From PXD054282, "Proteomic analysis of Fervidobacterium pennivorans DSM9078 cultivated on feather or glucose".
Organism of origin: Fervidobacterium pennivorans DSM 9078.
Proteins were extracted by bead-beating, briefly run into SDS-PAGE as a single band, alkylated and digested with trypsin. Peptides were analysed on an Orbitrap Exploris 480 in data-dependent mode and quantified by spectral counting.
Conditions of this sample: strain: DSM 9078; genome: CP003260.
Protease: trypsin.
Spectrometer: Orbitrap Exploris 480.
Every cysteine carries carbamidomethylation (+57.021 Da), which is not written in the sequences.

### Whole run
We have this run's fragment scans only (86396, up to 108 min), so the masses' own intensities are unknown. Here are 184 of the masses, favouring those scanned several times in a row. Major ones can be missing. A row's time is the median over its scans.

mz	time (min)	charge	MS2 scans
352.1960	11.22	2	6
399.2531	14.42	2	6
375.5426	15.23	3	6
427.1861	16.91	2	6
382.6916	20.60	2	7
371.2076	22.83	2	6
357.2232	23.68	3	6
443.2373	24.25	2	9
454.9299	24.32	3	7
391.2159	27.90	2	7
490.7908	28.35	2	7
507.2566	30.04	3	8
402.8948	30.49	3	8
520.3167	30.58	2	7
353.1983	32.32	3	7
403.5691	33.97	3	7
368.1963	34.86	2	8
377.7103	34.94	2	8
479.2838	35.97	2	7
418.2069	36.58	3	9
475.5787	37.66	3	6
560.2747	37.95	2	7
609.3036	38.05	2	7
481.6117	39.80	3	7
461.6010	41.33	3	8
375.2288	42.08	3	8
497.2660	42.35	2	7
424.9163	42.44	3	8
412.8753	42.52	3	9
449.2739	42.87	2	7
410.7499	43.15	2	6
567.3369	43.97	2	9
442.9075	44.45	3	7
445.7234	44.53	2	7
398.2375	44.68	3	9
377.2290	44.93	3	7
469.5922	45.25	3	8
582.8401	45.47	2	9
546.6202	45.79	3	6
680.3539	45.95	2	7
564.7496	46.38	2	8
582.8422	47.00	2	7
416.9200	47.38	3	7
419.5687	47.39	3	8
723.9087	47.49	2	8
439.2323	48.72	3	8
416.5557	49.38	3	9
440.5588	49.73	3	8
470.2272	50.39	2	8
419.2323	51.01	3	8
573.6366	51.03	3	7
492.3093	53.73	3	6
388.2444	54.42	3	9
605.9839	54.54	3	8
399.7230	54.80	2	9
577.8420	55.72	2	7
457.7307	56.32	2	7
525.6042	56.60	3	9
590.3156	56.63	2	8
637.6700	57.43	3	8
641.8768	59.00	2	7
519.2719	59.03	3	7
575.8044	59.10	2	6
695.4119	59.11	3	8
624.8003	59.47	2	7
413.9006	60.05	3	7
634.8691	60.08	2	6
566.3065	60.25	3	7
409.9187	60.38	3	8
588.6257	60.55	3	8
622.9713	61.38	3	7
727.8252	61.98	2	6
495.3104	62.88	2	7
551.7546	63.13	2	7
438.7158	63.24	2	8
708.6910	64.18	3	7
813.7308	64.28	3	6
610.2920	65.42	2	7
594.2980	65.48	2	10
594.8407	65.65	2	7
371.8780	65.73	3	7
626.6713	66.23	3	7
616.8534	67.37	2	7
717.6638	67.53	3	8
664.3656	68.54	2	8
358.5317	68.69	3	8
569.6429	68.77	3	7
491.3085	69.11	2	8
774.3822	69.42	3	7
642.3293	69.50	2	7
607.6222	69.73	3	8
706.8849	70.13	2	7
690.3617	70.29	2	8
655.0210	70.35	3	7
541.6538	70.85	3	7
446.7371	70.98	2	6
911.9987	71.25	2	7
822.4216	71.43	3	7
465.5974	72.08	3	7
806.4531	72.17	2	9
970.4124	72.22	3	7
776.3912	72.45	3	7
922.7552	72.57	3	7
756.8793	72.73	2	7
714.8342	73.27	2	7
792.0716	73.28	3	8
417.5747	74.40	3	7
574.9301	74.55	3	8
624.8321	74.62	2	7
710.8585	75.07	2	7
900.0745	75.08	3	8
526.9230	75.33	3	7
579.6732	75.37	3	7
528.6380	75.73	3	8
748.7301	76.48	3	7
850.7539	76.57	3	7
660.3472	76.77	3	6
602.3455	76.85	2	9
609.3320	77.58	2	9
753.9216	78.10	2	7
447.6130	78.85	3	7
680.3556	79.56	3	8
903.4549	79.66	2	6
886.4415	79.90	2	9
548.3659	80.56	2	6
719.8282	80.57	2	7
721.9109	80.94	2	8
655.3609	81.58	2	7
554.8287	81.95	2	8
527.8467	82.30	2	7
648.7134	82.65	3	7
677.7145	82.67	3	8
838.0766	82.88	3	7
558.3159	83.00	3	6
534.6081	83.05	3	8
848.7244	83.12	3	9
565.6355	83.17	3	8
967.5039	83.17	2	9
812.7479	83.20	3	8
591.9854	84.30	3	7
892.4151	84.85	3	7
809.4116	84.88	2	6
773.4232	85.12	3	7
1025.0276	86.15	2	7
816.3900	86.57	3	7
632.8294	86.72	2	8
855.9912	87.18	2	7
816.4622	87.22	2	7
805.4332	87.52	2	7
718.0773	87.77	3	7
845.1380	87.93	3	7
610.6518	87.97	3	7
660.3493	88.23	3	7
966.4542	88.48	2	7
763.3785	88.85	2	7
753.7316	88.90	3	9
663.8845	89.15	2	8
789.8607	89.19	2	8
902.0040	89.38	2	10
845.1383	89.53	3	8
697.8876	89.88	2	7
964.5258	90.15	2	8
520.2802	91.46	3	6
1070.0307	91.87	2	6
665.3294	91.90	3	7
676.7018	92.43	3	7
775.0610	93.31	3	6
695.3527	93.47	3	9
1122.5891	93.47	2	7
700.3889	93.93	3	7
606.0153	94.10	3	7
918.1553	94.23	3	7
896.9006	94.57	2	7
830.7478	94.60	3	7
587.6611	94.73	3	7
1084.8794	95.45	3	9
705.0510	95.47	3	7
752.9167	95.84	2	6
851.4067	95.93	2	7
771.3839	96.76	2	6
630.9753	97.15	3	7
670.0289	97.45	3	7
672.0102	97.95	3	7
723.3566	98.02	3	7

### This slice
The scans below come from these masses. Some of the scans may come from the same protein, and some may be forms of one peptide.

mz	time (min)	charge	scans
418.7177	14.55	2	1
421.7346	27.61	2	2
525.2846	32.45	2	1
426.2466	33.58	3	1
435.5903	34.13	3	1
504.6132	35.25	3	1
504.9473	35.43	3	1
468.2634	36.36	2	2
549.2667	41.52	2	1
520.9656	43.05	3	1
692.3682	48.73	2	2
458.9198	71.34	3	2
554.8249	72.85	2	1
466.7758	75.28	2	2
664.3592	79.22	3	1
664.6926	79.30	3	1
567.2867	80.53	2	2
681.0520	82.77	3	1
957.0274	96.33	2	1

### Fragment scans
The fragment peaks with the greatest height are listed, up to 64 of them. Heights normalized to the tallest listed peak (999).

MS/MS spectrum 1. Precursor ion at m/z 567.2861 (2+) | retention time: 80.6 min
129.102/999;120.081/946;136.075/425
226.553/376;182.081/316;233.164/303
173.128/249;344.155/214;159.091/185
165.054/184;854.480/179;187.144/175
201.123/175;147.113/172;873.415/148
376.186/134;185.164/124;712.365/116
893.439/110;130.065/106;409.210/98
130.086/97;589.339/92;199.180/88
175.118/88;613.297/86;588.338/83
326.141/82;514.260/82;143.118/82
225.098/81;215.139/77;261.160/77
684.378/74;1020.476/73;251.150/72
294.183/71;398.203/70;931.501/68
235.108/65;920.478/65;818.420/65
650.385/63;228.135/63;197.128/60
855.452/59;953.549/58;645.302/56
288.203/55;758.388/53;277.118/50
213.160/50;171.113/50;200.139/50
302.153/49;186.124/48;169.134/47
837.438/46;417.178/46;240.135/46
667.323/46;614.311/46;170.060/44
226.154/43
Ranking:
- IFDLMGIHST (good, 90%)
Annotated peaks: 344.155: y3, 514.260: y5, 645.302: y6, 758.388: y7, 873.415: y8, 1020.476: y9, 261.160: b2, 376.186: b3, 326.141: y3-H2O, 233.164: a2, 302.153: int LMG, 417.178: int DLMG, 120.081: imm. F

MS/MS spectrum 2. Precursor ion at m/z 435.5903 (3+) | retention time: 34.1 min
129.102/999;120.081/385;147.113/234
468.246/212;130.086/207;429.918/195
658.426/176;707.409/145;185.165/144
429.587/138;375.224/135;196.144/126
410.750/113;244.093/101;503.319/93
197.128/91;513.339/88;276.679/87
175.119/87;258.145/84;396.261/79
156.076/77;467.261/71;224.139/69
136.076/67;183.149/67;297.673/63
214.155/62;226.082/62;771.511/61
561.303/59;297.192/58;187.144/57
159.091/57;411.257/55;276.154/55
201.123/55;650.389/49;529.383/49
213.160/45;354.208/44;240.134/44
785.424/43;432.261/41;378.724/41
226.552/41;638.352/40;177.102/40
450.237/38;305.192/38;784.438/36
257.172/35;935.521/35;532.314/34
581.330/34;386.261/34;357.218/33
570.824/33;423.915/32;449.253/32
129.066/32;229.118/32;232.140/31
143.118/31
Ranking:
- QLKDLGFKVEK (firm, 99%)
Annotated peaks: 147.113: y1, 276.154: y2, 375.224: y3, 503.319: y4, 650.389: y5, 707.409: y6, 354.208: y6++, 410.750: y7++, 935.521: y8, 532.314: y9++, 129.102: y1-H2O, 130.086: y1-NH3, 258.145: y2-H2O, 357.218: y3-H2O, 224.139: b2-H2O, 467.261: b4-H2O, 468.246: b4-NH3, 581.330: b5-NH3, 638.352: b6-NH3, 784.438: b7-H2O, 785.424: b7-NH3, 570.824: b10-H2O++, 214.155: a2, 429.587: prec-H2O+++, 429.918: prec-NH3+++, 201.123: int DL-CO, 229.118: int DL, 432.261: int GFKV, 120.081: imm. F

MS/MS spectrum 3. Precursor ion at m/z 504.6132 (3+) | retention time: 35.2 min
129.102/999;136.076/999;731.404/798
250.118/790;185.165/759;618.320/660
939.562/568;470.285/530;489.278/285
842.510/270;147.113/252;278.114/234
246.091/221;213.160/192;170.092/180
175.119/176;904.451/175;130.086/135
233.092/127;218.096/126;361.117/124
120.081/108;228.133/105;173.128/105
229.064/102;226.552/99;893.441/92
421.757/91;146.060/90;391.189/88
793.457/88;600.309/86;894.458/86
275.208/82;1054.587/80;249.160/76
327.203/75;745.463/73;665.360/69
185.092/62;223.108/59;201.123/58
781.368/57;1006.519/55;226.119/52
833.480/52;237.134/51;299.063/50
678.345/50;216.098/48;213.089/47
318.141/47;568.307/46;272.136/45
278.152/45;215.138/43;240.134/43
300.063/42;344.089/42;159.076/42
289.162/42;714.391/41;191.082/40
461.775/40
Ranking:
- VINMDPPGNTVVKK (firm, 99%)
Annotated peaks: 147.113: y1, 275.208: y2, 745.463: y7, 842.510: y8, 421.757: y8++, 939.562: y9, 470.285: y9++, 1054.587: y10, 213.160: b2, 327.203: b3, 129.102: y1-H2O, 130.086: y1-NH3, 461.775: y9-NH3++, 185.165: a2, 361.117: int NMD, 568.307: int PGNTVV

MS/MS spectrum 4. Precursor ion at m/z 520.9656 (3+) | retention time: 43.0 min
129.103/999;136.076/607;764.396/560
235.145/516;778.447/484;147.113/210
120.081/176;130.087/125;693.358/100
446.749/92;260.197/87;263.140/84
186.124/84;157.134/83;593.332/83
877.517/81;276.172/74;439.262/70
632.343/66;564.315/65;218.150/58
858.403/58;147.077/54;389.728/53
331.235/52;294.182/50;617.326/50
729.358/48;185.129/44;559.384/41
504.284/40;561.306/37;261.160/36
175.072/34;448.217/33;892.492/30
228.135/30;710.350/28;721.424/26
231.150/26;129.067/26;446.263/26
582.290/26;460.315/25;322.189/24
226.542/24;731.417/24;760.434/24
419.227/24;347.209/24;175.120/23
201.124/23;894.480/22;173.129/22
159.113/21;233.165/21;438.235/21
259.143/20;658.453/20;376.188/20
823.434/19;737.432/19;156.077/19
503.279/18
Ranking:
- SSEEKVDKVVSILK (good, 90%)
Annotated peaks: 147.113: y1, 260.197: y2, 460.315: y4, 559.384: y5, 658.453: y6, 737.432: y13++, 175.072: b2, 129.103: y1-H2O, 130.087: y1-NH3, 147.077: a2

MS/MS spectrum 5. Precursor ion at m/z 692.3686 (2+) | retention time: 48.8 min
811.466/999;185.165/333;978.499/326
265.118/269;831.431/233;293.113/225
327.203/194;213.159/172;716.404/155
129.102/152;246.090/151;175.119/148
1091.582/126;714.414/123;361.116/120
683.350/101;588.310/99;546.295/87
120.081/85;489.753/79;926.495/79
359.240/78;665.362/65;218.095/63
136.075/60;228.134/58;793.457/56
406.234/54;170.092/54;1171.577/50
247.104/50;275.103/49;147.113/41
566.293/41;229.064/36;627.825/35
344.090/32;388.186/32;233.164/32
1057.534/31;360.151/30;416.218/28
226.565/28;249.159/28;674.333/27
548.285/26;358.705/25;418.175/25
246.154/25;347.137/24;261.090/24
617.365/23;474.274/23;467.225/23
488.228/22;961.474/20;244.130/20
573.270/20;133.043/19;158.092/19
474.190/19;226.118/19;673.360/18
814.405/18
Relative to scan 3, the neutral mass is about 128.10 Da lighter. The peaks in common include that scan's b2, b3 and y1. Shifted by that mass, divided by the ion's charge: that scan's y7 to 617.365 (y6 here), y8 to 714.414 (y7 here), y9 to 811.466 (y8 here), y9++ to 406.234 (y8++ here), y10 to 926.495 (y9 here).
Ranking:
- VINMDPPGNTVVK (firm, 99%)
Annotated peaks: 147.113: y1, 617.365: y6, 714.414: y7, 811.466: y8, 406.234: y8++, 926.495: y9, 1057.534: y10, 1171.577: y11, 213.159: b2, 327.203: b3, 573.270: b5, 129.102: y1-H2O, 793.457: y8-H2O, 185.165: a2, 361.116: int NMD, 467.225: int PPGNT, 566.293: int PPGNTV

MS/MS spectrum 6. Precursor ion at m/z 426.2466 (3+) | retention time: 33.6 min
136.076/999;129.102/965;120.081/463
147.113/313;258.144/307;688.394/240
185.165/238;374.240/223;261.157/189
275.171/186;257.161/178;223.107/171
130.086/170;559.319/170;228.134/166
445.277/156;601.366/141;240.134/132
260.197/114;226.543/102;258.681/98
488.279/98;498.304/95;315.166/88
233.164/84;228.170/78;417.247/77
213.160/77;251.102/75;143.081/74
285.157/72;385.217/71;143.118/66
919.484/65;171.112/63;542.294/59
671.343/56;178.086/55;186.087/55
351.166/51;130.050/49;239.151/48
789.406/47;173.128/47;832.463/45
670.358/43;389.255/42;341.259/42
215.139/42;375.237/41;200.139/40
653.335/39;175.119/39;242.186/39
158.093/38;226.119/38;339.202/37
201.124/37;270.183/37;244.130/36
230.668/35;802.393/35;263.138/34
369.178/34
Ranking:
- VKLFTENAVQK (firm, 99%)
Annotated peaks: 147.113: y1, 275.171: y2, 374.240: y3, 445.277: y4, 559.319: y5, 789.406: y7, 228.170: b2, 832.463: b7, 129.102: y1-H2O, 130.086: y1-NH3, 257.161: y2-H2O, 258.144: y2-NH3, 542.294: y5-NH3, 285.157: int NAV, 389.255: int KLF, 120.081: imm. F

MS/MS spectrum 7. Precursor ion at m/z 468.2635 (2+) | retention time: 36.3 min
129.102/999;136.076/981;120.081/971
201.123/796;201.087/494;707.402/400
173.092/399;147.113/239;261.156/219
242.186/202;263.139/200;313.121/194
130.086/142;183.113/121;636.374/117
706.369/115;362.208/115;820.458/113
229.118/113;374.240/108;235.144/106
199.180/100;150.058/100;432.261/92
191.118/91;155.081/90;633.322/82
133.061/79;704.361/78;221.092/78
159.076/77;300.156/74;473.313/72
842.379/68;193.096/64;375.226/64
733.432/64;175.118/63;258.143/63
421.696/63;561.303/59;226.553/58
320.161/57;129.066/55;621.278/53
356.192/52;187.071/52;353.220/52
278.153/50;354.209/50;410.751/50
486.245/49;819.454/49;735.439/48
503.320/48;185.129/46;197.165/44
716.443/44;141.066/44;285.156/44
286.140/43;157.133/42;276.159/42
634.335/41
Relative to scan 2, this peptide measures about 369.24 Da lighter. Recurring here: that scan's y1, y2, y3, y4, y6, y6++ and y7++.
Ranking:
- DLGFKVEK (firm, 99%)
Annotated peaks: 147.113: y1, 276.159: y2, 375.226: y3, 503.320: y4, 707.402: y6, 354.209: y6++, 410.751: y7++, 229.118: b2, 286.140: b3, 561.303: b5, 129.102: y1-H2O, 130.086: y1-NH3, 201.123: a2, 258.143: a3, 432.261: int GFKV, 120.081: imm. F

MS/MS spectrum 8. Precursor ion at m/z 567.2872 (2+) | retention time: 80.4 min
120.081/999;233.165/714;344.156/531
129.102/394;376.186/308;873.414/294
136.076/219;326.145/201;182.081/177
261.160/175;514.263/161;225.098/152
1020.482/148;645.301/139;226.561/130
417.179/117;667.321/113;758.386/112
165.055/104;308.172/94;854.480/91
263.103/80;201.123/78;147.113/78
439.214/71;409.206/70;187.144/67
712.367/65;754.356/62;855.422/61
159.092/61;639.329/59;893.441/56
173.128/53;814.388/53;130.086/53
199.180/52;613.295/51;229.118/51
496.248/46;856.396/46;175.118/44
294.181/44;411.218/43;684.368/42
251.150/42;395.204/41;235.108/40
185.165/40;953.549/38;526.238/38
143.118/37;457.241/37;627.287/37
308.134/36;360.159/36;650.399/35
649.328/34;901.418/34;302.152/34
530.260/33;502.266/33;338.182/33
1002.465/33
The same precursor as scan 1 and at about the same time. The peaks in common include scan 1's b2, b3, y3, y5, y6, y7, y8 and y9.
Ranking:
- IFDLMGIHST (firm, 99%)
Annotated peaks: 344.156: y3, 457.241: y4, 514.263: y5, 645.301: y6, 758.386: y7, 873.414: y8, 1020.482: y9, 261.160: b2, 376.186: b3, 326.145: y3-H2O, 496.248: y5-H2O, 627.287: y6-H2O, 1002.465: y9-H2O, 233.165: a2, 201.123: int DL-CO, 225.098: int HS, 229.118: int DL, 235.108: int FD-CO, 251.150: int IH, 263.103: int FD, 302.152: int LMG, 308.172: int GIH, 338.182: int IHS, 360.159: int DLM, 395.204: int GIHS, 417.179: int DLMG, 439.214: int MGIH, 120.081: imm. F

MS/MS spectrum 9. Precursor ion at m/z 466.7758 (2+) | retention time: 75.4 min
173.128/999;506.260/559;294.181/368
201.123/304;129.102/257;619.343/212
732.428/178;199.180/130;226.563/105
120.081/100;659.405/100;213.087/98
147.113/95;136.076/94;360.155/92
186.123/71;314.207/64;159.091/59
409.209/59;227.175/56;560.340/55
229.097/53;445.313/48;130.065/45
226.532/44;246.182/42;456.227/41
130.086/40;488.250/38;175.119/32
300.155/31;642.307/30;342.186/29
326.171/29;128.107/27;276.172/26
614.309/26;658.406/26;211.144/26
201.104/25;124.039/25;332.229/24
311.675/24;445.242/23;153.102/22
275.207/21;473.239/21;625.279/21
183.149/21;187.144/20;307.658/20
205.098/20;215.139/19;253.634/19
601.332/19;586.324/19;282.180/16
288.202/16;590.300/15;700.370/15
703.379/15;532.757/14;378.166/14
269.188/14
Ranking:
- SLILPDFK (firm, 99%)
Annotated peaks: 147.113: y1, 294.181: y2, 409.209: y3, 506.260: y4, 253.634: y4++, 619.343: y5, 732.428: y6, 201.123: b2, 314.207: b3, 129.102: y1-H2O, 130.086: y1-NH3, 276.172: y2-H2O, 488.250: y4-H2O, 601.332: y5-H2O, 173.128: a2, 183.149: int LP-CO, 199.180: int LI-CO, 211.144: int LP, 213.087: int PD, 227.175: int LI, 326.171: int LPD, 360.155: int PDF, 473.239: int LPDF, 120.081: imm. F

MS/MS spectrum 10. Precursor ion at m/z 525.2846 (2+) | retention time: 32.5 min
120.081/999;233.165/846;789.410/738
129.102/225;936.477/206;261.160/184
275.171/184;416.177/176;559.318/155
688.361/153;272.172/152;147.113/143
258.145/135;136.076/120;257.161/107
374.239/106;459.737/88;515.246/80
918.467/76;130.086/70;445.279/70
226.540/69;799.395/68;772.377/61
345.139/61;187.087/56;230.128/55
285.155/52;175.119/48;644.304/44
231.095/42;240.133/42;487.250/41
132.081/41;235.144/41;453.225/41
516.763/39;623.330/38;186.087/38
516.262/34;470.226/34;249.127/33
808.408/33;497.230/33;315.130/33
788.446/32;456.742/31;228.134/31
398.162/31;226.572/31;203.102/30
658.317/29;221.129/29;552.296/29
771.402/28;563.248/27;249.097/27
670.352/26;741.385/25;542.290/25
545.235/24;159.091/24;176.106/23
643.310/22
Against scan 6, the neutral mass is about 227.16 Da lighter. The peaks in common include that scan's y1, y2, y3, y4, y5 and y7.
Ranking:
- LFTENAVQK (firm, 99%)
Annotated peaks: 147.113: y1, 275.171: y2, 374.239: y3, 445.279: y4, 559.318: y5, 688.361: y6, 789.410: y7, 936.477: y8, 261.160: b2, 129.102: y1-H2O, 130.086: y1-NH3, 257.161: y2-H2O, 258.145: y2-NH3, 542.290: y5-NH3, 670.352: y6-H2O, 771.402: y7-H2O, 772.377: y7-NH3, 918.467: y8-H2O, 459.737: y8-H2O++, 658.317: b6-H2O, 233.165: a2, 186.087: int NA, 228.134: int VQ, 285.155: int NAV, 315.130: int ENA, 345.139: int TEN, 416.177: int TENA, 120.081: imm. F

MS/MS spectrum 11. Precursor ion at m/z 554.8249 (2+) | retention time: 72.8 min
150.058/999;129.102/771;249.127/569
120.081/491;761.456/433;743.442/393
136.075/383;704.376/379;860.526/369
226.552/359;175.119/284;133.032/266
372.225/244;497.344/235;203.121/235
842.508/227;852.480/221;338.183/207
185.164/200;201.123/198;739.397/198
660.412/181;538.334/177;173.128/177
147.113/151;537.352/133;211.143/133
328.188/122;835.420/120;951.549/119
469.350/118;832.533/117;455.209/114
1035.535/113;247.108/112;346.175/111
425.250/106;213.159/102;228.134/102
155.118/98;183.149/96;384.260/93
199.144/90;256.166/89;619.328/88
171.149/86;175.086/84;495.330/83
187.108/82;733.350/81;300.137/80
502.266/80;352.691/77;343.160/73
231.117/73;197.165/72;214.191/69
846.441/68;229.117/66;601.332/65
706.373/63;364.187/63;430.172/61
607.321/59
Ranking: unidentified

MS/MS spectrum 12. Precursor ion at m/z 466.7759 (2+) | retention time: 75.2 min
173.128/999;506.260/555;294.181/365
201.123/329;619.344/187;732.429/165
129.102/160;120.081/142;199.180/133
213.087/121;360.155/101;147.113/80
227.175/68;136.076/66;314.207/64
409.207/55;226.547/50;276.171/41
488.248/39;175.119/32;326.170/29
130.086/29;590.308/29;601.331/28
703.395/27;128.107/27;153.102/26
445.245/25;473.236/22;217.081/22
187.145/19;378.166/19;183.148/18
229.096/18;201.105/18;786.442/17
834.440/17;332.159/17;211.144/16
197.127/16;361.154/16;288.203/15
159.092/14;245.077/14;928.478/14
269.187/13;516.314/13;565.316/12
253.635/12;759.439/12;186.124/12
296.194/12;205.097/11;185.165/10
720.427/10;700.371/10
Same precursor as scan 9 and at about the same time. Shared peaks include that scan's b3, y1, y2, y3, y4, y4++, y5 and y6.
Ranking:
- SLILPDFK (firm, 99%)
Annotated peaks: 147.113: y1, 294.181: y2, 409.207: y3, 506.260: y4, 253.635: y4++, 619.344: y5, 732.429: y6, 201.123: b2, 314.207: b3, 786.442: b7, 129.102: y1-H2O, 130.086: y1-NH3, 276.171: y2-H2O, 488.248: y4-H2O, 601.331: y5-H2O, 296.194: b3-H2O, 173.128: a2, 183.148: int LP-CO, 199.180: int LI-CO, 211.144: int LP, 213.087: int PD, 227.175: int LI, 326.170: int LPD, 360.155: int PDF, 473.236: int LPDF, 120.081: imm. F

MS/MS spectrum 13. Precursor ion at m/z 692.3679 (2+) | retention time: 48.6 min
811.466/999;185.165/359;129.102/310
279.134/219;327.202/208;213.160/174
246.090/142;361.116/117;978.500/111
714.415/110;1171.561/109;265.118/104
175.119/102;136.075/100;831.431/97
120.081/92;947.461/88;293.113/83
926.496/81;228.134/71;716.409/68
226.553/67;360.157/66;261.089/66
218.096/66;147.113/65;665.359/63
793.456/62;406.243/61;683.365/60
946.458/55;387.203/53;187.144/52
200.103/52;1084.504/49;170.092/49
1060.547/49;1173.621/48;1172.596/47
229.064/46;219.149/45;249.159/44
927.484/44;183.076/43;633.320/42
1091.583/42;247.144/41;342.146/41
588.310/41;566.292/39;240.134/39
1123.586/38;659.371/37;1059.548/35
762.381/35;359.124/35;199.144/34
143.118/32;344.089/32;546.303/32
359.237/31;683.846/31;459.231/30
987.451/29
Same precursor as scan 5 and at about the same time. Shared peaks include that scan's b2, b3, y1, y7, y8 and y9.
Ranking:
- VINMDPPGNTVVK (firm, 99%)
Annotated peaks: 147.113: y1, 714.415: y7, 811.466: y8, 926.496: y9, 213.160: b2, 327.202: b3, 129.102: y1-H2O, 793.456: y8-H2O, 185.165: a2, 683.365: prec-H2O++, 199.144: int VV, 218.096: int NM-CO, 228.134: int IN, 246.090: int NM, 361.116: int NMD, 566.292: int PPGNTV

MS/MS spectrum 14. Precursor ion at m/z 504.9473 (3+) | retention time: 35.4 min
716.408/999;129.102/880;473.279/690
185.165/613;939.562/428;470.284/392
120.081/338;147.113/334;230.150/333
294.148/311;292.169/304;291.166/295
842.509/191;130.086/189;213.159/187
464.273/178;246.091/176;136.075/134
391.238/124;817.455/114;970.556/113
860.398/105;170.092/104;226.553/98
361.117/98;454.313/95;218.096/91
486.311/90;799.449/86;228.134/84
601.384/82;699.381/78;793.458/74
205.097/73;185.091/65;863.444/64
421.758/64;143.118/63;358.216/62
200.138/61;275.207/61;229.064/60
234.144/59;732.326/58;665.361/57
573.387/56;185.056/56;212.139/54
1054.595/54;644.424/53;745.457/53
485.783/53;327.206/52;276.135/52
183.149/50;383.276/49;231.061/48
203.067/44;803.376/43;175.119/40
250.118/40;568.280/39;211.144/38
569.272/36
Ranking:
- VINMDPPGNTVVKK picked at isotope +1 (firm, 99%)
Annotated peaks: 147.113: y1, 275.207: y2, 745.457: y7, 842.509: y8, 421.758: y8++, 939.562: y9, 470.284: y9++, 1054.595: y10, 213.159: b2, 327.206: b3, 129.102: y1-H2O, 130.086: y1-NH3, 185.165: a2, 361.117: int NMD

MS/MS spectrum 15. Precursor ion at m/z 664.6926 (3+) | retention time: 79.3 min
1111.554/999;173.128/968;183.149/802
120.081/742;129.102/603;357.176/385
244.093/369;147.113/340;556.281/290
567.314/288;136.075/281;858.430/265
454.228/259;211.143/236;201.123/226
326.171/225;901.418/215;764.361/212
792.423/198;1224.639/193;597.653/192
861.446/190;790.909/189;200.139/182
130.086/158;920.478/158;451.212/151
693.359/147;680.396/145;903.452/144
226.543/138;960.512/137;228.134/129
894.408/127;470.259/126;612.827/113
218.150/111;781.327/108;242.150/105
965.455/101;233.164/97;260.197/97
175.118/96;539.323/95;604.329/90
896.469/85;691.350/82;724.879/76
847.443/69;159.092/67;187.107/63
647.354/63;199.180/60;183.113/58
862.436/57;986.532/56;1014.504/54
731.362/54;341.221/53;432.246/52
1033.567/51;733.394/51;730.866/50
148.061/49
Ranking:
- SLPIDQIIPLHCSGELAK picked at isotope +1 (firm, 99%)
Annotated peaks: 147.113: y1, 218.150: y2, 604.329: y6, 764.361: y7, 901.418: y8, 451.212: y8++, 1014.504: y9, 1111.554: y10, 556.281: y10++, 1224.639: y11, 612.827: y11++, 733.394: y13++, 790.909: y14++, 847.443: y15++, 597.653: y16+++, 201.123: b2, 129.102: y1-H2O, 130.086: y1-NH3, 200.139: y2-H2O, 724.879: y13-NH3++, 183.113: b2-H2O, 173.128: a2, 326.171: int PID, 357.176: int IDQ, 454.228: int PIDQ, 470.259: int IDQI, 567.314: int PIDQI, 680.396: int PIDQII

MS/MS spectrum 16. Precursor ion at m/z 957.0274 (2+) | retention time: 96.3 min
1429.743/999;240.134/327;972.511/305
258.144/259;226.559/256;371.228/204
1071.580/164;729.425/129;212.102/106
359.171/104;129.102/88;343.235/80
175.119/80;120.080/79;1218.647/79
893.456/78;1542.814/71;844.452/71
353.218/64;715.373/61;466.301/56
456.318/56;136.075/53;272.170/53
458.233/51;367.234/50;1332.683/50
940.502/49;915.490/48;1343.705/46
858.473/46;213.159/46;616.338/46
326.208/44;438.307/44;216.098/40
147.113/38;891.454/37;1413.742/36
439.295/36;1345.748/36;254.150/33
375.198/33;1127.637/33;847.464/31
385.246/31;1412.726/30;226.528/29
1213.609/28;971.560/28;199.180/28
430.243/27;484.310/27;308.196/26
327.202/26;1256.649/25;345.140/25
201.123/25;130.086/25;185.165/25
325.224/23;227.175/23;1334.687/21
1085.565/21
Ranking:
- GTVLLPNFVGADIQIAER (firm, 99%)
Annotated peaks: 175.119: y1, 375.198: y3, 616.338: y5, 729.425: y6, 844.452: y7, 915.490: y8, 972.511: y9, 1071.580: y10, 1218.647: y11, 1332.683: y12, 1429.743: y13, 715.373: y13++, 1542.814: y14, 258.144: b3, 371.228: b4, 484.310: b5, 1412.726: y13-NH3, 240.134: b3-H2O, 353.218: b4-H2O, 466.301: b5-H2O, 343.235: a4, 456.318: a5, 185.165: int VL-CO, 199.180: int LL-CO, 201.123: int TV, 212.102: int PN, 213.159: int VL, 227.175: int LL, 359.171: int PNF, 120.080: imm. F, 1413.742: y13-NH3 isotope

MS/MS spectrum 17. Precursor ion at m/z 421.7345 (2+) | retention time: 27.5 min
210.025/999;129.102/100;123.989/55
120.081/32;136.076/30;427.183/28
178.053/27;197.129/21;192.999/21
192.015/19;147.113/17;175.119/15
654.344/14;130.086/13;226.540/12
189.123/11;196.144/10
Ranking: unidentified

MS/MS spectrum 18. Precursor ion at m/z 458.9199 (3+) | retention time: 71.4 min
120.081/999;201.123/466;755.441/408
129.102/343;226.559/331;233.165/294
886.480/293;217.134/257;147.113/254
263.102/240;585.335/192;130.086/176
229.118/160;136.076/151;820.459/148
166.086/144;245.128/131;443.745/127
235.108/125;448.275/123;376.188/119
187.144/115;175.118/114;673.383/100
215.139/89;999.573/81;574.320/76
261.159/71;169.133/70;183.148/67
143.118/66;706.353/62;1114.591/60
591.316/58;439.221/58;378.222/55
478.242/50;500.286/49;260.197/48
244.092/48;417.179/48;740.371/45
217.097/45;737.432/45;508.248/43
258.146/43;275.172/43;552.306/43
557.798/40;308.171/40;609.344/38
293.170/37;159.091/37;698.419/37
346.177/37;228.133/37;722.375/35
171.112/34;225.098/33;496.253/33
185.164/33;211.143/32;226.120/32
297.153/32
Compared with scan 8, this peptide measures about 241.18 Da heavier. Recurring here: scan 8's b2 and b3. Shifted by that mass: that scan's y3 to 585.335 (y5 here), y4 to 698.419 (y6 here), y5 to 755.441 (y7 here), y6 to 886.480 (y8 here), y7 to 999.573 (y9 here).
Ranking:
- IFDLMGIHSTIK (firm, 99%)
Annotated peaks: 147.113: y1, 260.197: y2, 448.275: y4, 585.335: y5, 293.170: y5++, 698.419: y6, 755.441: y7, 378.222: y7++, 886.480: y8, 443.745: y8++, 999.573: y9, 500.286: y9++, 1114.591: y10, 557.798: y10++, 261.159: b2, 376.188: b3, 129.102: y1-H2O, 130.086: y1-NH3, 737.432: y7-H2O, 233.165: a2, 143.118: int GI-CO, 171.112: int GI, 187.144: int TI-CO, 201.123: int DL-CO, 215.139: int TI, 225.098: int HS, 229.118: int DL, 235.108: int FD-CO, 263.102: int FD, 308.171: int GIH, 417.179: int DLMG, 120.081: imm. F

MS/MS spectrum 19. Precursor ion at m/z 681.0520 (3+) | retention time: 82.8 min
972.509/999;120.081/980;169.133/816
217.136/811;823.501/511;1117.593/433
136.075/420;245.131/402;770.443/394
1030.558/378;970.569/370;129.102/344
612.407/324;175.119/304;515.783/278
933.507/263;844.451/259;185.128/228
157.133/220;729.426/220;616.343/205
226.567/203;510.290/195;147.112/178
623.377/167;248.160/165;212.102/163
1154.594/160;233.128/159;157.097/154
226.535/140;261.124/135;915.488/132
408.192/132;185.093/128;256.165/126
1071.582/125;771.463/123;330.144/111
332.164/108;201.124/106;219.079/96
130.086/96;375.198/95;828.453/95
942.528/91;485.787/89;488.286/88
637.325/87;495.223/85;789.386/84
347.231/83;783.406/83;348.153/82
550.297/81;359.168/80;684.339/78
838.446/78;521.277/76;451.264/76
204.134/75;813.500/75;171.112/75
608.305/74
Against scan 16, the neutral mass is about 128.09 Da heavier. Shared peaks include scan 16's y1, y3, y5, y6, y7, y8, y9 and y10. Moved by the same mass: that scan's b5 to 612.407 (b6 here).
Ranking:
- KGTVLLPNFVGADIQIAER (firm, 99%)
Annotated peaks: 175.119: y1, 375.198: y3, 488.286: y4, 616.343: y5, 729.426: y6, 844.451: y7, 915.488: y8, 972.509: y9, 1071.582: y10, 828.453: y15++, 612.407: b6, 823.501: b8, 970.569: b9, 485.787: b9++, 359.168: int PNF, 120.081: imm. F
Another precursor seems to contribute: LMSPYFIYVTK, charge 2, m/z 681.36; its peaks: 147.112: y1, 245.131: b2, 248.160: y2, 332.164: b3, 347.231: y3, 510.290: y4, 623.377: y5, 770.443: y6, 933.507: y7, 1030.558: y8, 1117.593: y9

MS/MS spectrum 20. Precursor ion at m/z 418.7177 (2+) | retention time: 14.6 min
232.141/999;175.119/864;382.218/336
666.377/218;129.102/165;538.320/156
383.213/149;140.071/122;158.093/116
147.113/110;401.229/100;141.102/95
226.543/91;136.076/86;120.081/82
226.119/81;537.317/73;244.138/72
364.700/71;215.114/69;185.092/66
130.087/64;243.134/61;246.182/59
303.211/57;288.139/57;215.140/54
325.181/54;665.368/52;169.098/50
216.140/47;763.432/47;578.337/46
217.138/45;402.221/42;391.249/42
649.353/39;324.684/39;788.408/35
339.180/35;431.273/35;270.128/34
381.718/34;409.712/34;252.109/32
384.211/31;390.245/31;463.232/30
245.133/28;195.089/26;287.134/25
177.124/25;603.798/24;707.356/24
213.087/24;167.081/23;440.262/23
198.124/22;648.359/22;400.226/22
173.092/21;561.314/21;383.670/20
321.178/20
Ranking: none found

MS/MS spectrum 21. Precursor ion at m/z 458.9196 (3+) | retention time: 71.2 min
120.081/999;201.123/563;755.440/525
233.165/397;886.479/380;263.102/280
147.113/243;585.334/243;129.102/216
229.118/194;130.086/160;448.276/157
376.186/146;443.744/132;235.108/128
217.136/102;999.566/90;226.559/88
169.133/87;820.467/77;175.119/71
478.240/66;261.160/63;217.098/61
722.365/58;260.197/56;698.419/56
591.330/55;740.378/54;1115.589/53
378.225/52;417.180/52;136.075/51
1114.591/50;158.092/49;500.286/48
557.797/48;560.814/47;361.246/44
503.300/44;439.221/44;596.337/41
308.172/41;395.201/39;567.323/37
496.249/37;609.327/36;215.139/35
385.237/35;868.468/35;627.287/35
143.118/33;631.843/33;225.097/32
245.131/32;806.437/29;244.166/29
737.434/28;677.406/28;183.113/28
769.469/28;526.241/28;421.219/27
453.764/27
Same precursor as scan 18 and at about the same time. The peaks in common include scan 18's y7, y7++, y8, y8++, y9, y9++, y10 and y10++.
Ranking:
- IFDLMGIHSTIK (firm, 99%)
Annotated peaks: 147.113: y1, 260.197: y2, 361.246: y3, 448.276: y4, 585.334: y5, 698.419: y6, 755.440: y7, 378.225: y7++, 886.479: y8, 443.744: y8++, 999.566: y9, 500.286: y9++, 1114.591: y10, 557.797: y10++, 261.160: b2, 376.186: b3, 129.102: y1-H2O, 130.086: y1-NH3, 567.323: y5-H2O, 737.434: y7-H2O, 868.468: y8-H2O, 233.165: a2, 201.123: int DL-CO, 215.139: int TI, 217.136: int LM-CO, 225.097: int HS, 229.118: int DL, 235.108: int FD-CO, 245.131: int LM, 263.102: int FD, 308.172: int GIH, 395.201: int GIHS, 417.180: int DLMG, 120.081: imm. F, 1115.589: y10 isotope

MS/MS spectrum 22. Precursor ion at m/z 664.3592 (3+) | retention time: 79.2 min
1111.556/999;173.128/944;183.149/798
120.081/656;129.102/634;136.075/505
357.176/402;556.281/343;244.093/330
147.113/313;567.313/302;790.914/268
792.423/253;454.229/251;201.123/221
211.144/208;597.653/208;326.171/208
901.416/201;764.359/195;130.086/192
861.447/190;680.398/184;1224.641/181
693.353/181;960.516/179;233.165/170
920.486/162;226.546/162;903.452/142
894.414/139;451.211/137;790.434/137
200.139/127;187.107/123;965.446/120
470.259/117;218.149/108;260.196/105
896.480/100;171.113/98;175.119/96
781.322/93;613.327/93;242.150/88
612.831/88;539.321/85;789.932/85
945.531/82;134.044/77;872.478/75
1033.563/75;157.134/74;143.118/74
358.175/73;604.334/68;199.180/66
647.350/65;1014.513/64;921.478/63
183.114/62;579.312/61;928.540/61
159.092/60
Ranking:
- SLPIDQIIPLHCSGELAK (firm, 99%)
Annotated peaks: 147.113: y1, 218.149: y2, 604.334: y6, 764.359: y7, 901.416: y8, 451.211: y8++, 1014.513: y9, 1111.556: y10, 556.281: y10++, 1224.641: y11, 612.831: y11++, 790.914: y14++, 597.653: y16+++, 201.123: b2, 129.102: y1-H2O, 130.086: y1-NH3, 183.114: b2-H2O, 173.128: a2, 326.171: int PID, 357.176: int IDQ, 454.229: int PIDQ, 470.259: int IDQI, 567.313: int PIDQI, 680.398: int PIDQII, 613.327: y11++ isotope
Another precursor seems to contribute: AKYGVQVDVIQVNFGDIK, charge 3, m/z 665.03; its peaks: 200.139: b2, 260.196: y2, 579.312: y5, 647.350: b6, 693.353: y6, 792.423: y7, 861.447: b8, 920.486: y8, 960.516: b9, 1033.563: y9

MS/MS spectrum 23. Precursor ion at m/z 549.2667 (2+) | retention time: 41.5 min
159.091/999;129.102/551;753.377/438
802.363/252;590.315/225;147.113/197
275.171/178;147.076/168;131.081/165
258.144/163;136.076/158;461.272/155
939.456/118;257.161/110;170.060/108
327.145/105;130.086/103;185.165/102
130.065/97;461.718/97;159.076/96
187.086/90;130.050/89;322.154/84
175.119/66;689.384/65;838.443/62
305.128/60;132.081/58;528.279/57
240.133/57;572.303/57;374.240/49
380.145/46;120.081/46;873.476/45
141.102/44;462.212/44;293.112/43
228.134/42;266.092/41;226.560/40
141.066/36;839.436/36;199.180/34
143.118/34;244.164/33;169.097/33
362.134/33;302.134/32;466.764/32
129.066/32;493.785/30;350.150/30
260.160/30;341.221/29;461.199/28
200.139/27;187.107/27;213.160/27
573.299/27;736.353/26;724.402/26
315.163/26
Ranking:
- GTWYESVQK (firm, 99%)
Annotated peaks: 147.113: y1, 275.171: y2, 374.240: y3, 461.272: y4, 590.315: y5, 753.377: y6, 939.456: y7, 159.076: b2, 129.102: y1-H2O, 130.086: y1-NH3, 257.161: y2-H2O, 258.144: y2-NH3, 572.303: y5-H2O, 736.353: y6-NH3, 461.718: y7-NH3++, 141.066: b2-H2O, 327.145: b3-H2O, 131.081: a2, 169.097: int SV-H2O, 187.107: int SV, 200.139: int VQ-CO, 228.134: int VQ, 293.112: int YE, 322.154: int WY-CO, 350.150: int WY, 362.134: int YES-H2O, 380.145: int YES, 136.076: imm. Y, 159.091: imm. W

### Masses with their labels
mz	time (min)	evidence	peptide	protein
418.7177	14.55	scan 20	unknown	-
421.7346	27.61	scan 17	unknown	-
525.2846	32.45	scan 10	LFTENAVQK	PASTA domain-containing protein (H9UEP6)
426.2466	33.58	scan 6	VKLFTENAVQK	PASTA domain-containing protein (H9UEP6)
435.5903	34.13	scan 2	QLKDLGFKVEK	PASTA domain-containing protein (H9UEP6)
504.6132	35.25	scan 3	VINMDPPGNTVVKK	PASTA domain-containing protein (H9UEP6)
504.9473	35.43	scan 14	VINMDPPGNTVVKK picked at isotope +1	PASTA domain-containing protein (H9UEP6)
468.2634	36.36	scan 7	DLGFKVEK	PASTA domain-containing protein (H9UEP6)
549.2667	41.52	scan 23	GTWYESVQK	PASTA domain-containing protein (H9UEP6)
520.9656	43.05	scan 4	SSEEKVDKVVSILK	Metal-dependent hydrolase, beta-lactamase superfamily II (H9UB04)
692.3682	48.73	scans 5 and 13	VINMDPPGNTVVK	PASTA domain-containing protein (H9UEP6)
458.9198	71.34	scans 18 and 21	IFDLMGIHSTIK	PASTA domain-containing protein (H9UEP6)
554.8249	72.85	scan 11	unknown	-
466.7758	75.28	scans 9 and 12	SLILPDFK	PASTA domain-containing protein (H9UEP6)
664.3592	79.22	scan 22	SLPIDQIIPLHCSGELAK	Metal-dependent hydrolase, beta-lactamase superfamily II (H9UB04)
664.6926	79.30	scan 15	SLPIDQIIPLHCSGELAK picked at isotope +1	Metal-dependent hydrolase, beta-lactamase superfamily II (H9UB04)
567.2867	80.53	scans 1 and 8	IFDLMGIHST	PASTA domain-containing protein (H9UEP6)
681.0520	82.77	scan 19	KGTVLLPNFVGADIQIAER	PASTA domain-containing protein (H9UEP6)
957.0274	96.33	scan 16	GTVLLPNFVGADIQIAER	PASTA domain-containing protein (H9UEP6)

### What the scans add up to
- Scans 1, 2, 3, 5, 6, 7, 8, 9, 10, 12, 13, 14, 16, 18, 19, 21 and 23: 12 peptides of PASTA domain-containing protein (Ferpe_1940, H9UEP6). These scans cover residues 55-84, 91-104 and 108-147 of its 262 residues.
- Scans 4, 15 and 22: 2 peptides of Metal-dependent hydrolase, beta-lactamase superfamily II (Ferpe_0562, H9UB04). These scans cover residues 225-256 of its 264 residues.